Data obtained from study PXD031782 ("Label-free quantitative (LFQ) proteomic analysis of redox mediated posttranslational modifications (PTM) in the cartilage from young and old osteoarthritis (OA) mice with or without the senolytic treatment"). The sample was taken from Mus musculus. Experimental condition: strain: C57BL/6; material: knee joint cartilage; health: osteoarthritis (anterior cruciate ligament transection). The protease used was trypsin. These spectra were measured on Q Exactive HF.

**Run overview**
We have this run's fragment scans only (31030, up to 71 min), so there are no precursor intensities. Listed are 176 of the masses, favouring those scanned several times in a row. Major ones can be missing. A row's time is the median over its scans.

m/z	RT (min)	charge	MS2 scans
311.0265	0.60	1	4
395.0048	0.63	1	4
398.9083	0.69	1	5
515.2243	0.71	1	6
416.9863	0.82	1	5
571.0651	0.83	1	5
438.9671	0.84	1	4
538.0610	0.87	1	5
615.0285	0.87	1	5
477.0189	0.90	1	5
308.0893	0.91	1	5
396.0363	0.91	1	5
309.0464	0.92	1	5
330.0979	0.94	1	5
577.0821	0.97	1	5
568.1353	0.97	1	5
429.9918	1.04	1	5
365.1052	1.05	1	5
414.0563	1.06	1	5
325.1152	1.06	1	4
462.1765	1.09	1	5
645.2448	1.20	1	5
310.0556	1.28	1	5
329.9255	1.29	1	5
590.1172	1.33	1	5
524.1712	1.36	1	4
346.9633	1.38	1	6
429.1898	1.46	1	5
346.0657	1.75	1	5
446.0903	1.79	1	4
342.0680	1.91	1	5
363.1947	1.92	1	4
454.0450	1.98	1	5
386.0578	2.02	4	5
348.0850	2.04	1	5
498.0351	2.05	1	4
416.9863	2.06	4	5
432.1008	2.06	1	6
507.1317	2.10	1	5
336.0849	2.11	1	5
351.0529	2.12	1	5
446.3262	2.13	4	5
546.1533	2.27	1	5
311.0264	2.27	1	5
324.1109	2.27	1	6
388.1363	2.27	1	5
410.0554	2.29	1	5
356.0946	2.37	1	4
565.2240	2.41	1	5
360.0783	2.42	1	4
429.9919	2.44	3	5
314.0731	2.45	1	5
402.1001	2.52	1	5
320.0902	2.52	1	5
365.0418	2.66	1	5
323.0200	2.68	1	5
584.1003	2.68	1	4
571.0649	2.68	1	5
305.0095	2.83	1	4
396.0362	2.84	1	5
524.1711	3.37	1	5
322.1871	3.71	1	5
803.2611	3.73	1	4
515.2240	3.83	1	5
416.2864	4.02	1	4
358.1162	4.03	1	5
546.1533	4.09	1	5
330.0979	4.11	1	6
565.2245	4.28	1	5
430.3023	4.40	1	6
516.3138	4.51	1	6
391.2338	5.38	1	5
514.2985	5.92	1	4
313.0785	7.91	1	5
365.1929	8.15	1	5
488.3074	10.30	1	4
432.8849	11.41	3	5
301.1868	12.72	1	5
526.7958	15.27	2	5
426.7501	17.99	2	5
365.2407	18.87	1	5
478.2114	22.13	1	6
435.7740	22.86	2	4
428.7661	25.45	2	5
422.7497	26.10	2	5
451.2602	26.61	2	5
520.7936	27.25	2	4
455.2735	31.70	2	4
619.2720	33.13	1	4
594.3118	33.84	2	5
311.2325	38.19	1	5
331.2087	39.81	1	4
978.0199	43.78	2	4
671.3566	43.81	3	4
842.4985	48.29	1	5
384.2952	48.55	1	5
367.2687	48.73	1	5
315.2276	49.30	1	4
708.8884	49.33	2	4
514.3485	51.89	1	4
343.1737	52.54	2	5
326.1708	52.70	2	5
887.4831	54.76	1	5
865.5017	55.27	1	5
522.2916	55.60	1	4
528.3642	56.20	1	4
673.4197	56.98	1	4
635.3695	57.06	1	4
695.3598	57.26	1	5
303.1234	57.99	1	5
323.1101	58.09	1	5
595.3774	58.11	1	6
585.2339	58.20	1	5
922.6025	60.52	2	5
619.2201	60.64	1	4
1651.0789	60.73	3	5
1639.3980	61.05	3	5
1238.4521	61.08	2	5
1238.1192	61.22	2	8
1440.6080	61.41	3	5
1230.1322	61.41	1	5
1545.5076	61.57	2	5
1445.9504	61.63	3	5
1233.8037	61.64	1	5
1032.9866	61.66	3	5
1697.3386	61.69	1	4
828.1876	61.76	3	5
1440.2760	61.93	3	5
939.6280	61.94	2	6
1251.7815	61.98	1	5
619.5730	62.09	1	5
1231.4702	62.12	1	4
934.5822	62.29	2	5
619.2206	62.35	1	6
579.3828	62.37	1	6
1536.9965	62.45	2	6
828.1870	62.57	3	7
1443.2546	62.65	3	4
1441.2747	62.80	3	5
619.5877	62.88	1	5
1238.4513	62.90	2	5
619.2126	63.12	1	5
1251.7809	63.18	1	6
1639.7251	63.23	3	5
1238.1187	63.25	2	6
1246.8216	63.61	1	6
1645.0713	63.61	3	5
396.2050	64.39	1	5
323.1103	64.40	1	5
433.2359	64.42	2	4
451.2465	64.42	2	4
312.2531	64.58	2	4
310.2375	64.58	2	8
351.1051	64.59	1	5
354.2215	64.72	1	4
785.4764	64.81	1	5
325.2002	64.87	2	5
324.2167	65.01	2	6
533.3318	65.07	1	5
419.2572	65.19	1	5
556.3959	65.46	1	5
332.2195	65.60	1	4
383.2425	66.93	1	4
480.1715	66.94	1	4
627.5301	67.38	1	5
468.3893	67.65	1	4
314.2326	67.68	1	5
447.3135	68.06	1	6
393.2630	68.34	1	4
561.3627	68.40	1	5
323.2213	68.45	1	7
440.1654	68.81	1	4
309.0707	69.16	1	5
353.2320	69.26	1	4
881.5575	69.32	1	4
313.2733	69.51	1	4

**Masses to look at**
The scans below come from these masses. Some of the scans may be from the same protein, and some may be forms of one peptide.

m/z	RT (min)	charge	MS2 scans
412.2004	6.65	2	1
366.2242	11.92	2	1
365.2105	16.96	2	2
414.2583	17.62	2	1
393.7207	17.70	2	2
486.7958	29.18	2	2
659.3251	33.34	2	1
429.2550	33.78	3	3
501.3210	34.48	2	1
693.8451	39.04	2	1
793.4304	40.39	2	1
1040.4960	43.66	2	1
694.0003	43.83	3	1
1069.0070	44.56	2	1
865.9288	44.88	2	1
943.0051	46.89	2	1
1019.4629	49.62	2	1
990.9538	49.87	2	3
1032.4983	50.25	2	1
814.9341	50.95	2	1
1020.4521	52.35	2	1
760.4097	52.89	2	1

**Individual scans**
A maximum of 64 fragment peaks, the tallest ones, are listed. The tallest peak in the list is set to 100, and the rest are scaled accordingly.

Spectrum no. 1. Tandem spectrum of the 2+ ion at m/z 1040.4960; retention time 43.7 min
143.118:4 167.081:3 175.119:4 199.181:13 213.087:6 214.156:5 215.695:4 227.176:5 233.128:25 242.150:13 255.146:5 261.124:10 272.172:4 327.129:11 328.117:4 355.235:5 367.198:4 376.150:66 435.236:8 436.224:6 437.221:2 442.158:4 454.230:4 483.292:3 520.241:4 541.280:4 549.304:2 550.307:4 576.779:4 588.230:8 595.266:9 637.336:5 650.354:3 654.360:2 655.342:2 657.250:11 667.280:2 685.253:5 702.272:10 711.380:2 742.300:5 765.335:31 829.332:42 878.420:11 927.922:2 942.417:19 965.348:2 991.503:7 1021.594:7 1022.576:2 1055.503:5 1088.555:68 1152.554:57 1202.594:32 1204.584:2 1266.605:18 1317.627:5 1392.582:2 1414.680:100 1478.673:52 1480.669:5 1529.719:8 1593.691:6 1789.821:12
Call: IIPYDPDNPLISM(ox)C(cam)PYR 98%
Ions assigned: 175.119 = y1; 435.236 = y3; 595.266 = y4; 742.300 = y5; 829.332 = y6; 942.417 = y7; 1055.503 = y8; 1152.554 = y9; 576.779 = y9^2+; 1266.605 = y10; 1478.673 = y12; 1593.691 = y13; 227.176 = b2; 765.335 = y6-64; 878.420 = y7-64; 991.503 = y8-64; 1088.555 = y9-64; 1202.594 = y10-64; 1317.627 = y11-64; 1414.680 = y12-64; 1789.821 = y15-64; 199.181 = a2; 327.129 = PDN internal; 376.150 = PYD internal; 442.158 = DPDN internal; 588.230 = PYDPD internal; 650.354 = PDNPLI internal; 702.272 = PYDPDN internal

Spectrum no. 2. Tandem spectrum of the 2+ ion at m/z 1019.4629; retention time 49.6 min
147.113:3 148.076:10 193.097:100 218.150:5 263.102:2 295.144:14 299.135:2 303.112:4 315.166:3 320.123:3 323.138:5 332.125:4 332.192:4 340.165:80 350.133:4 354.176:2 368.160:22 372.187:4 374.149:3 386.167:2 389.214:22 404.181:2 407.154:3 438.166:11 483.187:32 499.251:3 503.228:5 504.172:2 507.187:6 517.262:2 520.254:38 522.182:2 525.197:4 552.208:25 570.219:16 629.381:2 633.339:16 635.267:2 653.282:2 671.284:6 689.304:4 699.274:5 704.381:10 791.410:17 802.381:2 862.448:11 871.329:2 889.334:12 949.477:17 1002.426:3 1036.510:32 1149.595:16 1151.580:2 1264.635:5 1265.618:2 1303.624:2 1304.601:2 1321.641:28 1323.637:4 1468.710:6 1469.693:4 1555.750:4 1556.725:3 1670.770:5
Call: (cam)-YFDSFGDLSSASAIMGNAK 70%; or something else 30%
Ions assigned: 147.113 = y1; 218.150 = y2; 332.192 = y3; 389.214 = y4; 520.254 = y5; 633.339 = y6; 704.381 = y7; 791.410 = y8; 862.448 = y9; 949.477 = y10; 1036.510 = y11; 1149.595 = y12; 1321.641 = y14; 1468.710 = y15; 1555.750 = y16; 1670.770 = y17; 368.160 = b2; 483.187 = b3; 570.219 = b4; 889.334 = b7; 1002.426 = b8; 315.166 = y3-17; 372.187 = y4-17; 503.228 = y5-17; 1303.624 = y14-18; 552.208 = b4-18; 699.274 = b5-18; 871.329 = b7-18; 193.097 = a1; 340.165 = a2; 263.102 = FD internal; 303.112 = MGN internal; 320.123 = FGD internal; 332.125 = FDS-18 internal; 350.133 = FDS internal; 374.149 = MGNA internal; 407.154 = DSFG internal

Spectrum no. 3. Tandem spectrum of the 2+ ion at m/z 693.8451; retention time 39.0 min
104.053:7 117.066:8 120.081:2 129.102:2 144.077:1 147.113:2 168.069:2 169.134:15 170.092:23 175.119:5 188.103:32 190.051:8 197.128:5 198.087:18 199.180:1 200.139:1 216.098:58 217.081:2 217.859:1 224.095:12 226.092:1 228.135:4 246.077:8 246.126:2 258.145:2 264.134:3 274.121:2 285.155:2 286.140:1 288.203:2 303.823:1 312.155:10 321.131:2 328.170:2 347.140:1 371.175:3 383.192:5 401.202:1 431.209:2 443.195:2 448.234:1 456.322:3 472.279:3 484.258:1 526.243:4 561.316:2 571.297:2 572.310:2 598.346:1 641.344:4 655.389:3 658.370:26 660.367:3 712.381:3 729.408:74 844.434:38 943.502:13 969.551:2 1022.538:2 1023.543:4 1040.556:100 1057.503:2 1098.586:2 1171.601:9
Call: (cam)-SAMPVDAPLC(cam)LR 70%; or something else 30%
Ions assigned: 175.119 = y1; 288.203 = y2; 448.234 = y3; 561.316 = y4; 658.370 = y5; 729.408 = y6; 844.434 = y7; 943.502 = y8; 1040.556 = y9; 1171.601 = y10; 216.098 = b2; 347.140 = b3; 431.209 = y3-17; 641.344 = y5-17; 712.381 = y6-17; 1022.538 = y9-18; 198.087 = b2-18; 117.066 = a1; 188.103 = a2; 169.134 = PV-28 internal; 197.128 = PV internal; 246.126 = LC(cam)-28 internal; 274.121 = LC(cam) internal; 286.140 = VDA internal; 312.155 = PVD internal; 328.170 = MPV internal; 371.175 = PLC(cam) internal; 383.192 = PVDA internal; 443.195 = MPVD internal; 484.258 = PLC(cam)L internal; 104.053 = immonium M

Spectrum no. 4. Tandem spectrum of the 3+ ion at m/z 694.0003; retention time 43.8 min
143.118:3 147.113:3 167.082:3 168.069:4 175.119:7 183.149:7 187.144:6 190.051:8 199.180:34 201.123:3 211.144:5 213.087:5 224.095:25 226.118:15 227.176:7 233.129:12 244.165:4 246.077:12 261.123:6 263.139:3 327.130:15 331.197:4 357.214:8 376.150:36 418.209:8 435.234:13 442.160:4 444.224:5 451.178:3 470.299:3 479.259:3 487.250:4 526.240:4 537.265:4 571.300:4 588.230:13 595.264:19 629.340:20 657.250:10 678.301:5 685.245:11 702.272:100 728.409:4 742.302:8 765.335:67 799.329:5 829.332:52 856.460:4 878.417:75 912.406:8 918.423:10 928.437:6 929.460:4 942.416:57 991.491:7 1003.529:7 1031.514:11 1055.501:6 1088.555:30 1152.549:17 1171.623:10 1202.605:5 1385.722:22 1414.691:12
The same neutral mass as scan 1, at another charge and at about the same time. Shared peaks include that scan's y1, y3, y4, y5, y6, y7, y8 and y9.
Call: IIPYDPDNPLISM(ox)C(cam)PYR 99%
Ions assigned: 175.119 = y1; 435.234 = y3; 595.264 = y4; 742.302 = y5; 829.332 = y6; 942.416 = y7; 1055.501 = y8; 1152.549 = y9; 227.176 = b2; 928.437 = b8; 418.209 = y3-17; 678.301 = y5-64; 765.335 = y6-64; 878.417 = y7-64; 1088.555 = y9-64; 199.180 = a2; 327.130 = PDN internal; 376.150 = PYD internal; 442.160 = DPDN internal; 537.265 = PDNPL internal; 588.230 = PYDPD internal; 702.272 = PYDPDN internal

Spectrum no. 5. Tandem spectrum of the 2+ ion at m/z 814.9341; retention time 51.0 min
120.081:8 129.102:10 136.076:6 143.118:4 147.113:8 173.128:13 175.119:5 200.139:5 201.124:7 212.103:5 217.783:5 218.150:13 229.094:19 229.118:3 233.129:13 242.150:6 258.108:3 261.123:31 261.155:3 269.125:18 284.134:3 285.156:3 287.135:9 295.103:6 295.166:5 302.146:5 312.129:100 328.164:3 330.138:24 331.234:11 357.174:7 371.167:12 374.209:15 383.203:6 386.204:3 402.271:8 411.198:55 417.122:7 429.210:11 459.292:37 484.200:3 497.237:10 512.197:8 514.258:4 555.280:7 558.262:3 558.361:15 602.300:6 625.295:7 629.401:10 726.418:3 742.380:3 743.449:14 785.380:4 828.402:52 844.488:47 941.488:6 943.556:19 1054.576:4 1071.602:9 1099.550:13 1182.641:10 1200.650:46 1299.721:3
Call: (carb)-GQTVEQVTNAVGALAK 85%; or something else 15%
Ions assigned: 147.113 = y1; 218.150 = y2; 331.234 = y3; 402.271 = y4; 459.292 = y5; 558.361 = y6; 629.401 = y7; 743.449 = y8; 844.488 = y9; 943.556 = y10; 1071.602 = y11; 1200.650 = y12; 1299.721 = y13; 229.094 = b2; 330.138 = b3; 429.210 = b4; 785.380 = b7; 129.102 = y1-18; 200.139 = y2-18; 201.124 = y2-17; 726.418 = y8-17; 1054.576 = y11-17; 1182.641 = y12-18; 312.129 = b3-18; 411.198 = b4-18; 302.146 = a3; 229.118 = VE internal; 242.150 = GAL internal; 258.108 = EQ internal; 269.125 = TNA-18 internal; 285.156 = NAV internal; 287.135 = TNA internal; 357.174 = VEQ internal; 386.204 = VTNA internal

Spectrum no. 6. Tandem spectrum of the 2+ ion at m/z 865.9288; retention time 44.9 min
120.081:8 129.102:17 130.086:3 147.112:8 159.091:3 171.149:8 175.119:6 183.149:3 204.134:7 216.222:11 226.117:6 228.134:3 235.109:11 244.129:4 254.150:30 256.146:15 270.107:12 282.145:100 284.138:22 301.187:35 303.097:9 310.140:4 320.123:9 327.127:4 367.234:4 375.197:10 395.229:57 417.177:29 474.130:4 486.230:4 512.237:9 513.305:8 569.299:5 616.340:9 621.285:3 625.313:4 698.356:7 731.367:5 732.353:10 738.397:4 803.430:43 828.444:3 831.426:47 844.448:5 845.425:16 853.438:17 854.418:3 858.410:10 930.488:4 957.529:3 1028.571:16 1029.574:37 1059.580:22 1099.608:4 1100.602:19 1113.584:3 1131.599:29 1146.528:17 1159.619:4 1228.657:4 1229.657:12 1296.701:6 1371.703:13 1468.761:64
Call: DFPPDTTLLDLQNNK 99%
Ions assigned: 147.112 = y1; 375.197 = y3; 616.340 = y5; 731.367 = y6; 844.448 = y7; 957.529 = y8; 1159.619 = y10; 1371.703 = y12; 1468.761 = y13; 129.102 = y1-18; 130.086 = y1-17; 244.129 = y2-17; 486.230 = y4-17; 235.109 = a2; 120.081 = immonium F

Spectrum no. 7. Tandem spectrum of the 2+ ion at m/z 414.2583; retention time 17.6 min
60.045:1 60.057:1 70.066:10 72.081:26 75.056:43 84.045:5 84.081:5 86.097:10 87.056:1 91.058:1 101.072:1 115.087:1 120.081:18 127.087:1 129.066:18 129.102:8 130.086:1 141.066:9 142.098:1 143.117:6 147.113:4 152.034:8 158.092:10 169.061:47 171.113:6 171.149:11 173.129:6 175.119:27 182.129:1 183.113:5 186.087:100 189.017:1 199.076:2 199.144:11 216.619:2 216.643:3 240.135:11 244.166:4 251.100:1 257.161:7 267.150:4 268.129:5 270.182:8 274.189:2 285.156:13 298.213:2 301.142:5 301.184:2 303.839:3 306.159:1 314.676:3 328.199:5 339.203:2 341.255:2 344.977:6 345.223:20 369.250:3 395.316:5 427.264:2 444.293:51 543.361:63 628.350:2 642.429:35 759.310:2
Call: GQVVVAVR 99%
Ions assigned: 175.119 = y1; 274.189 = y2; 345.223 = y3; 444.293 = y4; 543.361 = y5; 642.429 = y6; 186.087 = b2; 285.156 = b3; 328.199 = y3-17; 427.264 = y4-17; 169.061 = b2-17; 268.129 = b3-17; 158.092 = a2; 257.161 = a3; 143.117 = VA-28 internal; 171.113 = VA internal; 171.149 = VV-28 internal; 199.144 = VV internal; 270.182 = VVA internal; 298.213 = VVV internal; 369.250 = VVVA internal; 72.081 = immonium V; 84.045 = immonium Q-17; 101.072 = immonium Q

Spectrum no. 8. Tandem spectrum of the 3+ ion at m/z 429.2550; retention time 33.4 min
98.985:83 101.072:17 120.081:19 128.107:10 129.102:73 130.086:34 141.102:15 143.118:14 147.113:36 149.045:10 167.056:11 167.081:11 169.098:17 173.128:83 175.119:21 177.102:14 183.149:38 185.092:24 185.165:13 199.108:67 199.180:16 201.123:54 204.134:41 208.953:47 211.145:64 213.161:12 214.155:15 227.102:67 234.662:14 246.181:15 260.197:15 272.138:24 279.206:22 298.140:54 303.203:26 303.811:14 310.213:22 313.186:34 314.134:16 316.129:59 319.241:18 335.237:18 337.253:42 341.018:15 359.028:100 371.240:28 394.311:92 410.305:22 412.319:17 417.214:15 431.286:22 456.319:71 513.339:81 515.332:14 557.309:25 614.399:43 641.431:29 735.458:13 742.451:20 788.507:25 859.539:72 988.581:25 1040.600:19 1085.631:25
Call: ISPEAFK(cam)PLVK 70%; or something else 30%
Ions assigned: 147.113 = y1; 246.181 = y2; 456.319 = y4; 641.431 = y5; 788.507 = y6; 859.539 = y7; 988.581 = y8; 1085.631 = y9; 201.123 = b2; 129.102 = y1-18; 130.086 = y1-17; 173.128 = a2; 298.140 = PEA internal; 310.213 = PLV internal; 314.134 = SPE internal; 120.081 = immonium F

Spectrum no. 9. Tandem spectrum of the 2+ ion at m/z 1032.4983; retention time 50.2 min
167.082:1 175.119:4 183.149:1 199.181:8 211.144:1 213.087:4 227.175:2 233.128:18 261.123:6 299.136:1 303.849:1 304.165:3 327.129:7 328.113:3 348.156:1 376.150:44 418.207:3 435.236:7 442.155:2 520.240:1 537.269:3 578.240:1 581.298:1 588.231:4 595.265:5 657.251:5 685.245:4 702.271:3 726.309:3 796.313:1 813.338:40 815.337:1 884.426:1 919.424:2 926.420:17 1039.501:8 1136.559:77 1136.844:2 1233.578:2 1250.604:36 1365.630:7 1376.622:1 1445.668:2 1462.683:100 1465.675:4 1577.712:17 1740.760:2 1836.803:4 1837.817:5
Against scan 1, the neutral mass is about 16.00 Da lighter. Recurring here: that scan's b2, y1, y3 and y4. Moved by the same mass: that scan's y5 to 726.309, y6 to 813.338, y7 to 926.420, y8 to 1039.501, y9 to 1136.559.
Call: IIPYDPDNPLISMC(cam)PYR 99%
Ions assigned: 175.119 = y1; 435.236 = y3; 595.265 = y4; 726.309 = y5; 813.338 = y6; 926.420 = y7; 1039.501 = y8; 1136.559 = y9; 1250.604 = y10; 1365.630 = y11; 1462.683 = y12; 1577.712 = y13; 1740.760 = y14; 1837.817 = y15; 919.424 = y15^2+; 227.175 = b2; 418.207 = y3-17; 578.240 = y4-17; 796.313 = y6-17; 1233.578 = y10-17; 1445.668 = y12-17; 199.181 = a2; 183.149 = IP-28 internal; 211.144 = IP internal; 213.087 = DP internal; 233.128 = PY-28 internal; 261.123 = PY internal; 327.129 = PDN internal; 328.113 = DPD internal; 376.150 = PYD internal; 442.155 = DPDN internal; 537.269 = PDNPL internal; 588.231 = PYDPD internal; 702.271 = PYDPDN internal

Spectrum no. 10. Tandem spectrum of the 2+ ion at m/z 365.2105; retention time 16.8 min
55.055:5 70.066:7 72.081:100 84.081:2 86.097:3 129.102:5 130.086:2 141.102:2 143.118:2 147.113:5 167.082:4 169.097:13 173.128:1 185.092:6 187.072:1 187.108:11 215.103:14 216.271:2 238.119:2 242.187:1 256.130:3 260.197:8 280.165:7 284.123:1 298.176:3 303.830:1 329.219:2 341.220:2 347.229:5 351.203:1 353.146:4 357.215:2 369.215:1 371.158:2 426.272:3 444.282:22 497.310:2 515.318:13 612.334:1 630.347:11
Call: VDAPSLK 99%
Ions assigned: 147.113 = y1; 260.197 = y2; 347.229 = y3; 444.282 = y4; 515.318 = y5; 630.347 = y6; 215.103 = b2; 129.102 = y1-18; 130.086 = y1-17; 242.187 = y2-18; 329.219 = y3-18; 426.272 = y4-18; 497.310 = y5-18; 612.334 = y6-18; 187.108 = a2; 141.102 = AP-28 internal; 167.082 = PS-18 internal; 169.097 = AP internal; 185.092 = PS internal; 187.072 = DA internal; 238.119 = APS-18 internal; 256.130 = APS internal; 280.165 = PSL-18 internal; 284.123 = DAP internal; 298.176 = PSL internal; 369.215 = APSL internal; 371.158 = DAPS internal; 70.066 = immonium P; 72.081 = immonium V; 84.081 = immonium K-17; 86.097 = immonium L/I

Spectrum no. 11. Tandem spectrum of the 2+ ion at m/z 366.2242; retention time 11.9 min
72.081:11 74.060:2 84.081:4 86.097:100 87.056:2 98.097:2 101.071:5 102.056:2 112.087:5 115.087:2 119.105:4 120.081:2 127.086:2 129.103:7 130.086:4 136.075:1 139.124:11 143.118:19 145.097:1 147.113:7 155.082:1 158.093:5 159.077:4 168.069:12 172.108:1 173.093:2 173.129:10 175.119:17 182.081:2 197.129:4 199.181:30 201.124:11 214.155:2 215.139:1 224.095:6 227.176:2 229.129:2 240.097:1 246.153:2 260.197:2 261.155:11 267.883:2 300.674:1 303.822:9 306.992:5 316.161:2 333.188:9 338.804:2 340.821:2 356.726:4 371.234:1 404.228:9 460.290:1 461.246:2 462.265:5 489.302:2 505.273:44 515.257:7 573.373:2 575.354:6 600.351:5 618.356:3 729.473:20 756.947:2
Call: LLTASAR 99%
Ions assigned: 175.119 = y1; 246.153 = y2; 333.188 = y3; 404.228 = y4; 505.273 = y5; 618.356 = y6; 227.176 = b2; 158.093 = y1-17; 229.129 = y2-17; 316.161 = y3-17; 600.351 = y6-18; 300.674 = y6-18^2+; 199.181 = a2; 145.097 = TA-28 internal; 155.082 = TA-18 internal; 159.077 = AS internal; 173.093 = TA internal; 197.129 = LT-18 internal; 215.139 = LT internal; 74.060 = immonium T; 86.097 = immonium L/I; 112.087 = immonium R-17

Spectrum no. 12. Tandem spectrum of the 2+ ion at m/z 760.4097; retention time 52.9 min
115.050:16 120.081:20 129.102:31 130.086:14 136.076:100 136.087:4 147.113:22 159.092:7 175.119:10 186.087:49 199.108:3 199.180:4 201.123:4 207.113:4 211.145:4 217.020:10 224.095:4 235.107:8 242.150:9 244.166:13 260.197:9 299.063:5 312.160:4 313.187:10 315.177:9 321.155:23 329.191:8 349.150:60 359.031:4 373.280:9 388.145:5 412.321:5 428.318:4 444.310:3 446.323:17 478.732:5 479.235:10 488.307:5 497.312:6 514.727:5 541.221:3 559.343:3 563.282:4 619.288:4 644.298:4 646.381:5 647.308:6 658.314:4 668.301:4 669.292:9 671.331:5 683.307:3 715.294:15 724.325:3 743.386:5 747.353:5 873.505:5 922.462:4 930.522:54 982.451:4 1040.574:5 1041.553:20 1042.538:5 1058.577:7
Call: (carb)-AAYLQGLNSADLLK 90%
Ions assigned: 147.113 = y1; 260.197 = y2; 373.280 = y3; 488.307 = y4; 559.343 = y5; 646.381 = y6; 873.505 = y8; 930.522 = y9; 1058.577 = y10; 115.050 = b1; 186.087 = b2; 349.150 = b3; 647.308 = b6; 129.102 = y1-18; 130.086 = y1-17; 1040.574 = y10-18; 1041.553 = y10-17; 321.155 = a3; 207.113 = AY-28 internal; 235.107 = AY internal; 242.150 = LQ internal; 388.145 = NSAD internal; 136.076 = immonium Y

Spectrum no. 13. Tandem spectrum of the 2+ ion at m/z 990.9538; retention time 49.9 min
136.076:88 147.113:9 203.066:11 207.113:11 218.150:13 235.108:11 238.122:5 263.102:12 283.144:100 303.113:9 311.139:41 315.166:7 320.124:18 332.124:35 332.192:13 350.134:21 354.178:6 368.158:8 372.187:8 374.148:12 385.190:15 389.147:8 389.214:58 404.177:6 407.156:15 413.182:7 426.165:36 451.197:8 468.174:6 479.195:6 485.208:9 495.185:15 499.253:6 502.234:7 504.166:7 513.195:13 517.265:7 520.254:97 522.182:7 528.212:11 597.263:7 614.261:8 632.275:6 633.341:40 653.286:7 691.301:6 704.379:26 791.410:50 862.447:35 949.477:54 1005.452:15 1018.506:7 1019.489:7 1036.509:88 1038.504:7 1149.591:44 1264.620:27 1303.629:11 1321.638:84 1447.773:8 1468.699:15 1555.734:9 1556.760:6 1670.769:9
Call: YFDSFGDLSSASAIMGNAK 99%
Ions assigned: 147.113 = y1; 218.150 = y2; 332.192 = y3; 389.214 = y4; 520.254 = y5; 633.341 = y6; 704.379 = y7; 791.410 = y8; 862.447 = y9; 949.477 = y10; 1036.509 = y11; 1149.591 = y12; 1264.620 = y13; 1321.638 = y14; 1468.699 = y15; 1555.734 = y16; 1670.769 = y17; 311.139 = b2; 426.165 = b3; 513.195 = b4; 315.166 = y3-17; 372.187 = y4-17; 1018.506 = y11-18; 1019.489 = y11-17; 1303.629 = y14-18; 495.185 = b4-18; 283.144 = a2; 203.066 = DS internal; 207.113 = SF-28 internal; 235.108 = SF internal; 263.102 = FD internal; 303.113 = MGN internal; 320.124 = FGD internal; 332.124 = FDS-18 internal; 350.134 = FDS internal; 374.148 = MGNA internal; 407.156 = DSFG internal; 136.076 = immonium Y

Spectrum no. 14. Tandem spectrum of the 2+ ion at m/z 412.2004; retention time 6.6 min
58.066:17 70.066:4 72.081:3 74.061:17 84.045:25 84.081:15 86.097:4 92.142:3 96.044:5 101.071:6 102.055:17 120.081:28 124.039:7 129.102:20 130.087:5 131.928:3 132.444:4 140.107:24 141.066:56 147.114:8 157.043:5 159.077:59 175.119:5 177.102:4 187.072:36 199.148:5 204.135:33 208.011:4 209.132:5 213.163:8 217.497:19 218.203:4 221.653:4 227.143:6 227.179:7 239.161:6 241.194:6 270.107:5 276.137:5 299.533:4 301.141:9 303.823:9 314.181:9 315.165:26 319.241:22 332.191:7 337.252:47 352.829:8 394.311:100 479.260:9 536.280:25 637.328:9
Call: GETGFQGK 99%
Ions assigned: 147.114 = y1; 204.135 = y2; 332.191 = y3; 479.260 = y4; 536.280 = y5; 637.328 = y6; 187.072 = b2; 129.102 = y1-18; 130.087 = y1-17; 314.181 = y3-18; 315.165 = y3-17; 270.107 = b3-18; 159.077 = a2; 74.061 = immonium T; 84.045 = immonium E-18; 84.081 = immonium K-17; 101.071 = immonium Q; 102.055 = immonium E; 120.081 = immonium F

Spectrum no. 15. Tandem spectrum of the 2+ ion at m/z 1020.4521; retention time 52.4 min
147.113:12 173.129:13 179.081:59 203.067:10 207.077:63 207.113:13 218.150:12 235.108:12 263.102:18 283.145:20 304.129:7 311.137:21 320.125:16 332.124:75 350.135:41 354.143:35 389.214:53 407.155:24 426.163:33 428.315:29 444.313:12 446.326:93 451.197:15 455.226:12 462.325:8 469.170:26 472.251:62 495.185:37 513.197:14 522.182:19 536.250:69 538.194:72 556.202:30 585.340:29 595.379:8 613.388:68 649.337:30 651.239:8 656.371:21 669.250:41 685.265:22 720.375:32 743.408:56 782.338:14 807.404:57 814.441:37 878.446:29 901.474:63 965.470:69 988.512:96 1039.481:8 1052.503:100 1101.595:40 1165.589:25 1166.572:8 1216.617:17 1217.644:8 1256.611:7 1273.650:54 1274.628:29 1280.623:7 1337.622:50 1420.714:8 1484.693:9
Compared with scan 13, this peptide measures about 59.00 Da heavier. The peaks in common include that scan's y1, y2 and y4.
Call: (carb)-YFDSFGDLSSASAIM(ox)GNAK 85%; or something else 15%
Ions assigned: 147.113 = y1; 218.150 = y2; 389.214 = y4; 536.250 = y5; 649.337 = y6; 720.375 = y7; 807.404 = y8; 878.446 = y9; 965.470 = y10; 1052.503 = y11; 1165.589 = y12; 1280.623 = y13; 1337.622 = y14; 1484.693 = y15; 207.077 = b1; 354.143 = b2; 469.170 = b3; 556.202 = b4; 472.251 = y5-64; 656.371 = y7-64; 743.408 = y8-64; 814.441 = y9-64; 901.474 = y10-64; 988.512 = y11-64; 1101.595 = y12-64; 1216.617 = y13-64; 1420.714 = y15-64; 538.194 = b4-18; 685.265 = b5-18; 179.081 = a1; 203.067 = DS internal; 207.113 = SF-28 internal; 235.108 = SF internal; 263.102 = FD internal; 320.125 = FGD internal; 332.124 = FDS-18 internal; 350.135 = FDS internal; 407.155 = DSFG internal

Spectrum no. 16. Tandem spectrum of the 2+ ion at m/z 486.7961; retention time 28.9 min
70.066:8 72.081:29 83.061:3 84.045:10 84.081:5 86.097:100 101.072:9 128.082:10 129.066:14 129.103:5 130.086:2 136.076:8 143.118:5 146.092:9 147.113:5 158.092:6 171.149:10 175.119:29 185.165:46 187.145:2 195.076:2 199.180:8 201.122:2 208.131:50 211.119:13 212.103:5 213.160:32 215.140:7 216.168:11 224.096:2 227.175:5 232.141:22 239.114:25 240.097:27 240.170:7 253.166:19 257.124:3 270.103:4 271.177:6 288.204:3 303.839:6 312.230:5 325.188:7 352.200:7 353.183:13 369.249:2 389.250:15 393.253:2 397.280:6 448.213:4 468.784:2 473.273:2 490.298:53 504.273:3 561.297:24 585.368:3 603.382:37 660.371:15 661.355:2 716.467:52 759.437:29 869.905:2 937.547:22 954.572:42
Call: QQLLTTIR 99%
Ions assigned: 175.119 = y1; 288.204 = y2; 389.250 = y3; 490.298 = y4; 603.382 = y5; 716.467 = y6; 257.124 = b2; 158.092 = y1-17; 271.177 = y2-17; 473.273 = y4-17; 585.368 = y5-18; 239.114 = b2-18; 240.097 = b2-17; 352.200 = b3-18; 353.183 = b3-17; 101.072 = a1; 187.145 = LT-28 internal; 199.180 = LL-28 internal; 215.140 = LT internal; 227.175 = LL internal; 84.045 = immonium Q-17; 86.097 = immonium L/I

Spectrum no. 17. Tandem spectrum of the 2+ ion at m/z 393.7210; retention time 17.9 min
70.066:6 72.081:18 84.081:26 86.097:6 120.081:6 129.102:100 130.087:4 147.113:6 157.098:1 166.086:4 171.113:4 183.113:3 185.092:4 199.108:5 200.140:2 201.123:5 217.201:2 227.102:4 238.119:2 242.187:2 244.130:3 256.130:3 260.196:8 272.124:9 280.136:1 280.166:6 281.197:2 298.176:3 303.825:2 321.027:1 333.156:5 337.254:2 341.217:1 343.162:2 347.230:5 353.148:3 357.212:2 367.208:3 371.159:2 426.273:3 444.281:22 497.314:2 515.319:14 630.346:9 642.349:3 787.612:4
Relative to scan 10, the neutral mass is about 57.02 Da heavier. Recurring here: that scan's y1, y2, y3, y4, y5 and y6. Moved by the same mass: scan 10's b2 to 272.124.
Call: (cam)-VDAPSLK 90%
Ions assigned: 147.113 = y1; 260.196 = y2; 347.230 = y3; 444.281 = y4; 515.319 = y5; 630.346 = y6; 157.098 = b1; 272.124 = b2; 343.162 = b3; 130.087 = y1-17; 242.187 = y2-18; 426.273 = y4-18; 497.314 = y5-18; 129.102 = a1; 244.130 = a2; 183.113 = SL-18 internal; 185.092 = PS internal; 201.123 = SL internal; 238.119 = APS-18 internal; 256.130 = APS internal; 280.166 = PSL-18 internal; 298.176 = PSL internal; 371.159 = DAPS internal; 70.066 = immonium P; 72.081 = immonium V; 84.081 = immonium K-17; 86.097 = immonium L/I

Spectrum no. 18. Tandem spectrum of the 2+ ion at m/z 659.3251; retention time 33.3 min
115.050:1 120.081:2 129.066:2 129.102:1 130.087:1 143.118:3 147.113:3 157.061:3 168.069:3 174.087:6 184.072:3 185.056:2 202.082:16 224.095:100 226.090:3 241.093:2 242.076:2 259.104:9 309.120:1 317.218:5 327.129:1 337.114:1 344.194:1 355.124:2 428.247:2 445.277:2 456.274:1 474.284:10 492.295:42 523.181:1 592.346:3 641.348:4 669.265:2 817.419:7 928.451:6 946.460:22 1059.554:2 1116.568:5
Call: NSGIEN(-nh3)GAFQGLK 70%; or something else 30%
Ions assigned: 147.113 = y1; 317.218 = y3; 445.277 = y4; 592.346 = y5; 817.419 = y8; 946.460 = y9; 1059.554 = y10; 1116.568 = y11; 202.082 = b2; 259.104 = b3; 129.102 = y1-18; 130.087 = y1-17; 428.247 = y4-17; 928.451 = y9-18; 184.072 = b2-18; 185.056 = b2-17; 241.093 = b3-18; 242.076 = b3-17; 174.087 = a2; 355.124 = EN(-nh3)GA internal; 120.081 = immonium F

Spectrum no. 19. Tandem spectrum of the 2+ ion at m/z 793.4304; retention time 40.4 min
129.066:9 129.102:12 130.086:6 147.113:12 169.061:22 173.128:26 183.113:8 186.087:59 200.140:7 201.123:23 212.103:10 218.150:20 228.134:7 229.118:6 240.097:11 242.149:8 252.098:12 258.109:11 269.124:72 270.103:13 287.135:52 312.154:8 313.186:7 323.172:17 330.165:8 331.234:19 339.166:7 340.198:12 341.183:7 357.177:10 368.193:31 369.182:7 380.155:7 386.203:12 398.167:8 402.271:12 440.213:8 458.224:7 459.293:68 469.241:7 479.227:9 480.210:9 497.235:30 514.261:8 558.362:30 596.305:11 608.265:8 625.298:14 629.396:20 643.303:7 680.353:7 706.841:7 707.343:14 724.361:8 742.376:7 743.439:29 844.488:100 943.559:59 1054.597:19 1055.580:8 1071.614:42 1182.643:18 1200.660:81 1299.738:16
Relative to scan 5, the neutral mass is about 43.01 Da lighter. Recurring here: scan 5's y6, y7, y8, y9, y10, y11, y12 and y13. Shifted by that mass: that scan's b2 to 186.087, b3 to 287.135, b4 to 386.203, b7 to 742.376.
Call: GQTVEQVTNAVGALAK 99%
Ions assigned: 147.113 = y1; 218.150 = y2; 331.234 = y3; 402.271 = y4; 459.293 = y5; 558.362 = y6; 629.396 = y7; 743.439 = y8; 844.488 = y9; 943.559 = y10; 1071.614 = y11; 1200.660 = y12; 1299.738 = y13; 186.087 = b2; 287.135 = b3; 386.203 = b4; 643.303 = b6; 742.376 = b7; 129.102 = y1-18; 130.086 = y1-17; 200.140 = y2-18; 201.123 = y2-17; 1054.597 = y11-17; 1182.643 = y12-18; 169.061 = b2-17; 269.124 = b3-18; 368.193 = b4-18; 497.235 = b5-18; 625.298 = b6-18; 724.361 = b7-18; 129.066 = GA internal; 228.134 = QV internal; 229.118 = VE internal; 240.097 = EQ-18 internal; 242.149 = GAL internal; 258.109 = EQ internal; 312.154 = TVE-18 internal; 313.186 = GALA internal; 330.165 = TVE internal; 339.166 = VEQ-18 internal; 357.177 = VEQ internal; 458.224 = QTVE internal

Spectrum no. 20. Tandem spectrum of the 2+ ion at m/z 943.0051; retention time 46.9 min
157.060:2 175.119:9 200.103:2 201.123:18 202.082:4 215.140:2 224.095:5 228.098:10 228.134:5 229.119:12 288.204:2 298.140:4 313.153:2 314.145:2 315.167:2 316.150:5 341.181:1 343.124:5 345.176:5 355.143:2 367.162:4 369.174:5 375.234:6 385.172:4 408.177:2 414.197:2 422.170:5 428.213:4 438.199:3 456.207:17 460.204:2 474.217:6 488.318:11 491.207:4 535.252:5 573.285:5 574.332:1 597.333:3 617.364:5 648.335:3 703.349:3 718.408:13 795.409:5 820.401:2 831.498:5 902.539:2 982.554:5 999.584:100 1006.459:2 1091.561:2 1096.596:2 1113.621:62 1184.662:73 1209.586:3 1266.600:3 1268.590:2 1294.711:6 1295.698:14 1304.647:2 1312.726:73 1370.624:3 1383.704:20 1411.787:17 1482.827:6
Call: DISSAVQANPALTELSLR 99%
Ions assigned: 175.119 = y1; 288.204 = y2; 375.234 = y3; 488.318 = y4; 617.364 = y5; 718.408 = y6; 831.498 = y7; 902.539 = y8; 999.584 = y9; 1113.621 = y10; 1184.662 = y11; 1312.726 = y12; 1411.787 = y13; 1482.827 = y14; 229.119 = b2; 316.150 = b3; 474.217 = b5; 573.285 = b6; 982.554 = y9-17; 1096.596 = y10-17; 1294.711 = y12-18; 1295.698 = y12-17; 298.140 = b3-18; 385.172 = b4-18; 456.207 = b5-18; 201.123 = a2; 200.103 = QA internal; 215.140 = LT internal; 228.134 = VQ internal; 314.145 = QAN internal; 345.176 = SSAV internal

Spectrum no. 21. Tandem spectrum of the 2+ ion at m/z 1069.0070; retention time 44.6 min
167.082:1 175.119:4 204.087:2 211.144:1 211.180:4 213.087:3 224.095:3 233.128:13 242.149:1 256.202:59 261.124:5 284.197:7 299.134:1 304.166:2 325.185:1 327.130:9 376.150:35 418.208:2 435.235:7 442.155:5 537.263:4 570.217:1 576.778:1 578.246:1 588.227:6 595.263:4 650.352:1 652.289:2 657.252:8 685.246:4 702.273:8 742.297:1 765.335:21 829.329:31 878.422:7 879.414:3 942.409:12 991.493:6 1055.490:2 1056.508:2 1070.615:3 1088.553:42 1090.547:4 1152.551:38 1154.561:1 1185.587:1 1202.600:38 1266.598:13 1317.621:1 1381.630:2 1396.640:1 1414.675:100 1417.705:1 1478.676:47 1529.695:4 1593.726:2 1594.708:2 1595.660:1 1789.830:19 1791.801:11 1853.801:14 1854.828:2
Against scan 4, this peptide measures about 57.02 Da heavier. Shared peaks include that scan's y1, y3, y4, y5, y6, y7, y8 and y9. Shifted by that mass: scan 4's b2 to 284.197 (b3 here).
Call: GIIPYDPDNPLISM(ox)C(cam)PYR 99%
Ions assigned: 175.119 = y1; 435.235 = y3; 595.263 = y4; 742.297 = y5; 829.329 = y6; 942.409 = y7; 1055.490 = y8; 1152.551 = y9; 576.778 = y9^2+; 1266.598 = y10; 1381.630 = y11; 1478.676 = y12; 1593.726 = y13; 1853.801 = y15; 284.197 = b3; 418.208 = y3-17; 578.246 = y4-17; 765.335 = y6-64; 878.422 = y7-64; 1088.553 = y9-64; 1202.600 = y10-64; 1317.621 = y11-64; 1414.675 = y12-64; 1529.695 = y13-64; 256.202 = a3; 325.185 = NPL internal; 327.130 = PDN internal; 376.150 = PYD internal; 442.155 = DPDN internal; 537.263 = PDNPL internal; 588.227 = PYDPD internal; 650.352 = PDNPLI internal; 702.273 = PYDPDN internal

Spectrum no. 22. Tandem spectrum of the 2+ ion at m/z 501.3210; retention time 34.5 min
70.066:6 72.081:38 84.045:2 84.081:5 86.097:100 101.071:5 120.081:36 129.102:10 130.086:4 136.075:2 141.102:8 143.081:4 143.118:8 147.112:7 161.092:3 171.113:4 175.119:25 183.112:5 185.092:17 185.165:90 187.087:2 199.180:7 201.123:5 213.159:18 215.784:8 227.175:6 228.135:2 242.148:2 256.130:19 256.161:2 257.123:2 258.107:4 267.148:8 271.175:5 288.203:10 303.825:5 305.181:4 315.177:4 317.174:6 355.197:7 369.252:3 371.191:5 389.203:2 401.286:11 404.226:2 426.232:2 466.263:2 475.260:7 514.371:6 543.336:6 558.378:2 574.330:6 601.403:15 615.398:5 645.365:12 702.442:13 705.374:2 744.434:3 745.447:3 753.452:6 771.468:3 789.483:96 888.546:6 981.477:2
Call: LVSTSIIIR 99%
Ions assigned: 175.119 = y1; 288.203 = y2; 401.286 = y3; 514.371 = y4; 601.403 = y5; 789.483 = y7; 888.546 = y8; 213.159 = b2; 271.175 = y2-17; 771.468 = y7-18; 185.165 = a2; 183.112 = SI-18 internal; 199.180 = II-28 internal; 201.123 = SI internal; 227.175 = II internal; 389.203 = STSI internal; 72.081 = immonium V; 86.097 = immonium L/I

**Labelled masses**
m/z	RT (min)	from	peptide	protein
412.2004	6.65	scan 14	GETGFQGK	Col11a1 (or a close relative)
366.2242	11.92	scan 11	LLTASAR	Col11a1 (or a close relative)
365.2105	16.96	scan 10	VDAPSLK	Dcn
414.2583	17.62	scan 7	GQVVVAVR	Dpt
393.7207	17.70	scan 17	(cam)-VDAPSLK	Dcn
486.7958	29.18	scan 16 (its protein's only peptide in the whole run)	QQLLTTIR	Fbln7 (rests on one peptide)
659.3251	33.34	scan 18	NSGIEN(-nh3)GAFQGLK (uncertain)	Dcn, if the peptide is right
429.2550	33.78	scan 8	ISPEAFK(cam)PLVK (uncertain)	Dcn, if the peptide is right
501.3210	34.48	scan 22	LVSTSIIIR	Vps13c
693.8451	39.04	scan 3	(cam)-SAMPVDAPLC(cam)LR (uncertain)	Fmod, if the peptide is right
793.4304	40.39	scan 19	GQTVEQVTNAVGALAK	Myh2
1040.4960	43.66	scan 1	IIPYDPDNPLISM(ox)C(cam)PYR	Dcn
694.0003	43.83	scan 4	IIPYDPDNPLISM(ox)C(cam)PYR	Dcn
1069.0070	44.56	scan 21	GIIPYDPDNPLISM(ox)C(cam)PYR	Dcn
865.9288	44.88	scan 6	DFPPDTTLLDLQNNK	Dcn
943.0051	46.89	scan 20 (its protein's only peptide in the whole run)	DISSAVQANPALTELSLR	Rnh1 (rests on one peptide)
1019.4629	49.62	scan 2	(cam)-YFDSFGDLSSASAIMGNAK (uncertain)	Hbb-b1 (or a close relative), if the peptide is right
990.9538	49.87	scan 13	YFDSFGDLSSASAIMGNAK	Hbb-b1 (or a close relative)
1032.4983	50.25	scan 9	IIPYDPDNPLISMC(cam)PYR	Dcn
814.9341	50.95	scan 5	(carb)-GQTVEQVTNAVGALAK	Myh2
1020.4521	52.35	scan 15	(carb)-YFDSFGDLSSASAIM(ox)GNAK	Hbb-b1 (or a close relative)
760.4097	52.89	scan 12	(carb)-AAYLQGLNSADLLK	Myh2

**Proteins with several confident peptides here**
- Scans 1, 4, 6, 9, 10, 17 and 21: 4 peptides of Decorin (Dcn, P28654). These scans cover residues 35-52, 73-87 and 231-237 of its 354 residues. Scans 8 and 18 may belong here too.
- Scans 5, 12 and 19: 2 peptides of Myosin-2 (Myh2, G3UW82). These scans cover residues 387-400 and 417-432 of its 1942 residues.
- Scans 11 and 14: 2 peptides of Collagen alpha-1(XI) chain (Col11a1, Q61245). These scans cover residues 950-957 and 1699-1705 of its 1804 residues. Each could also come from a close relative.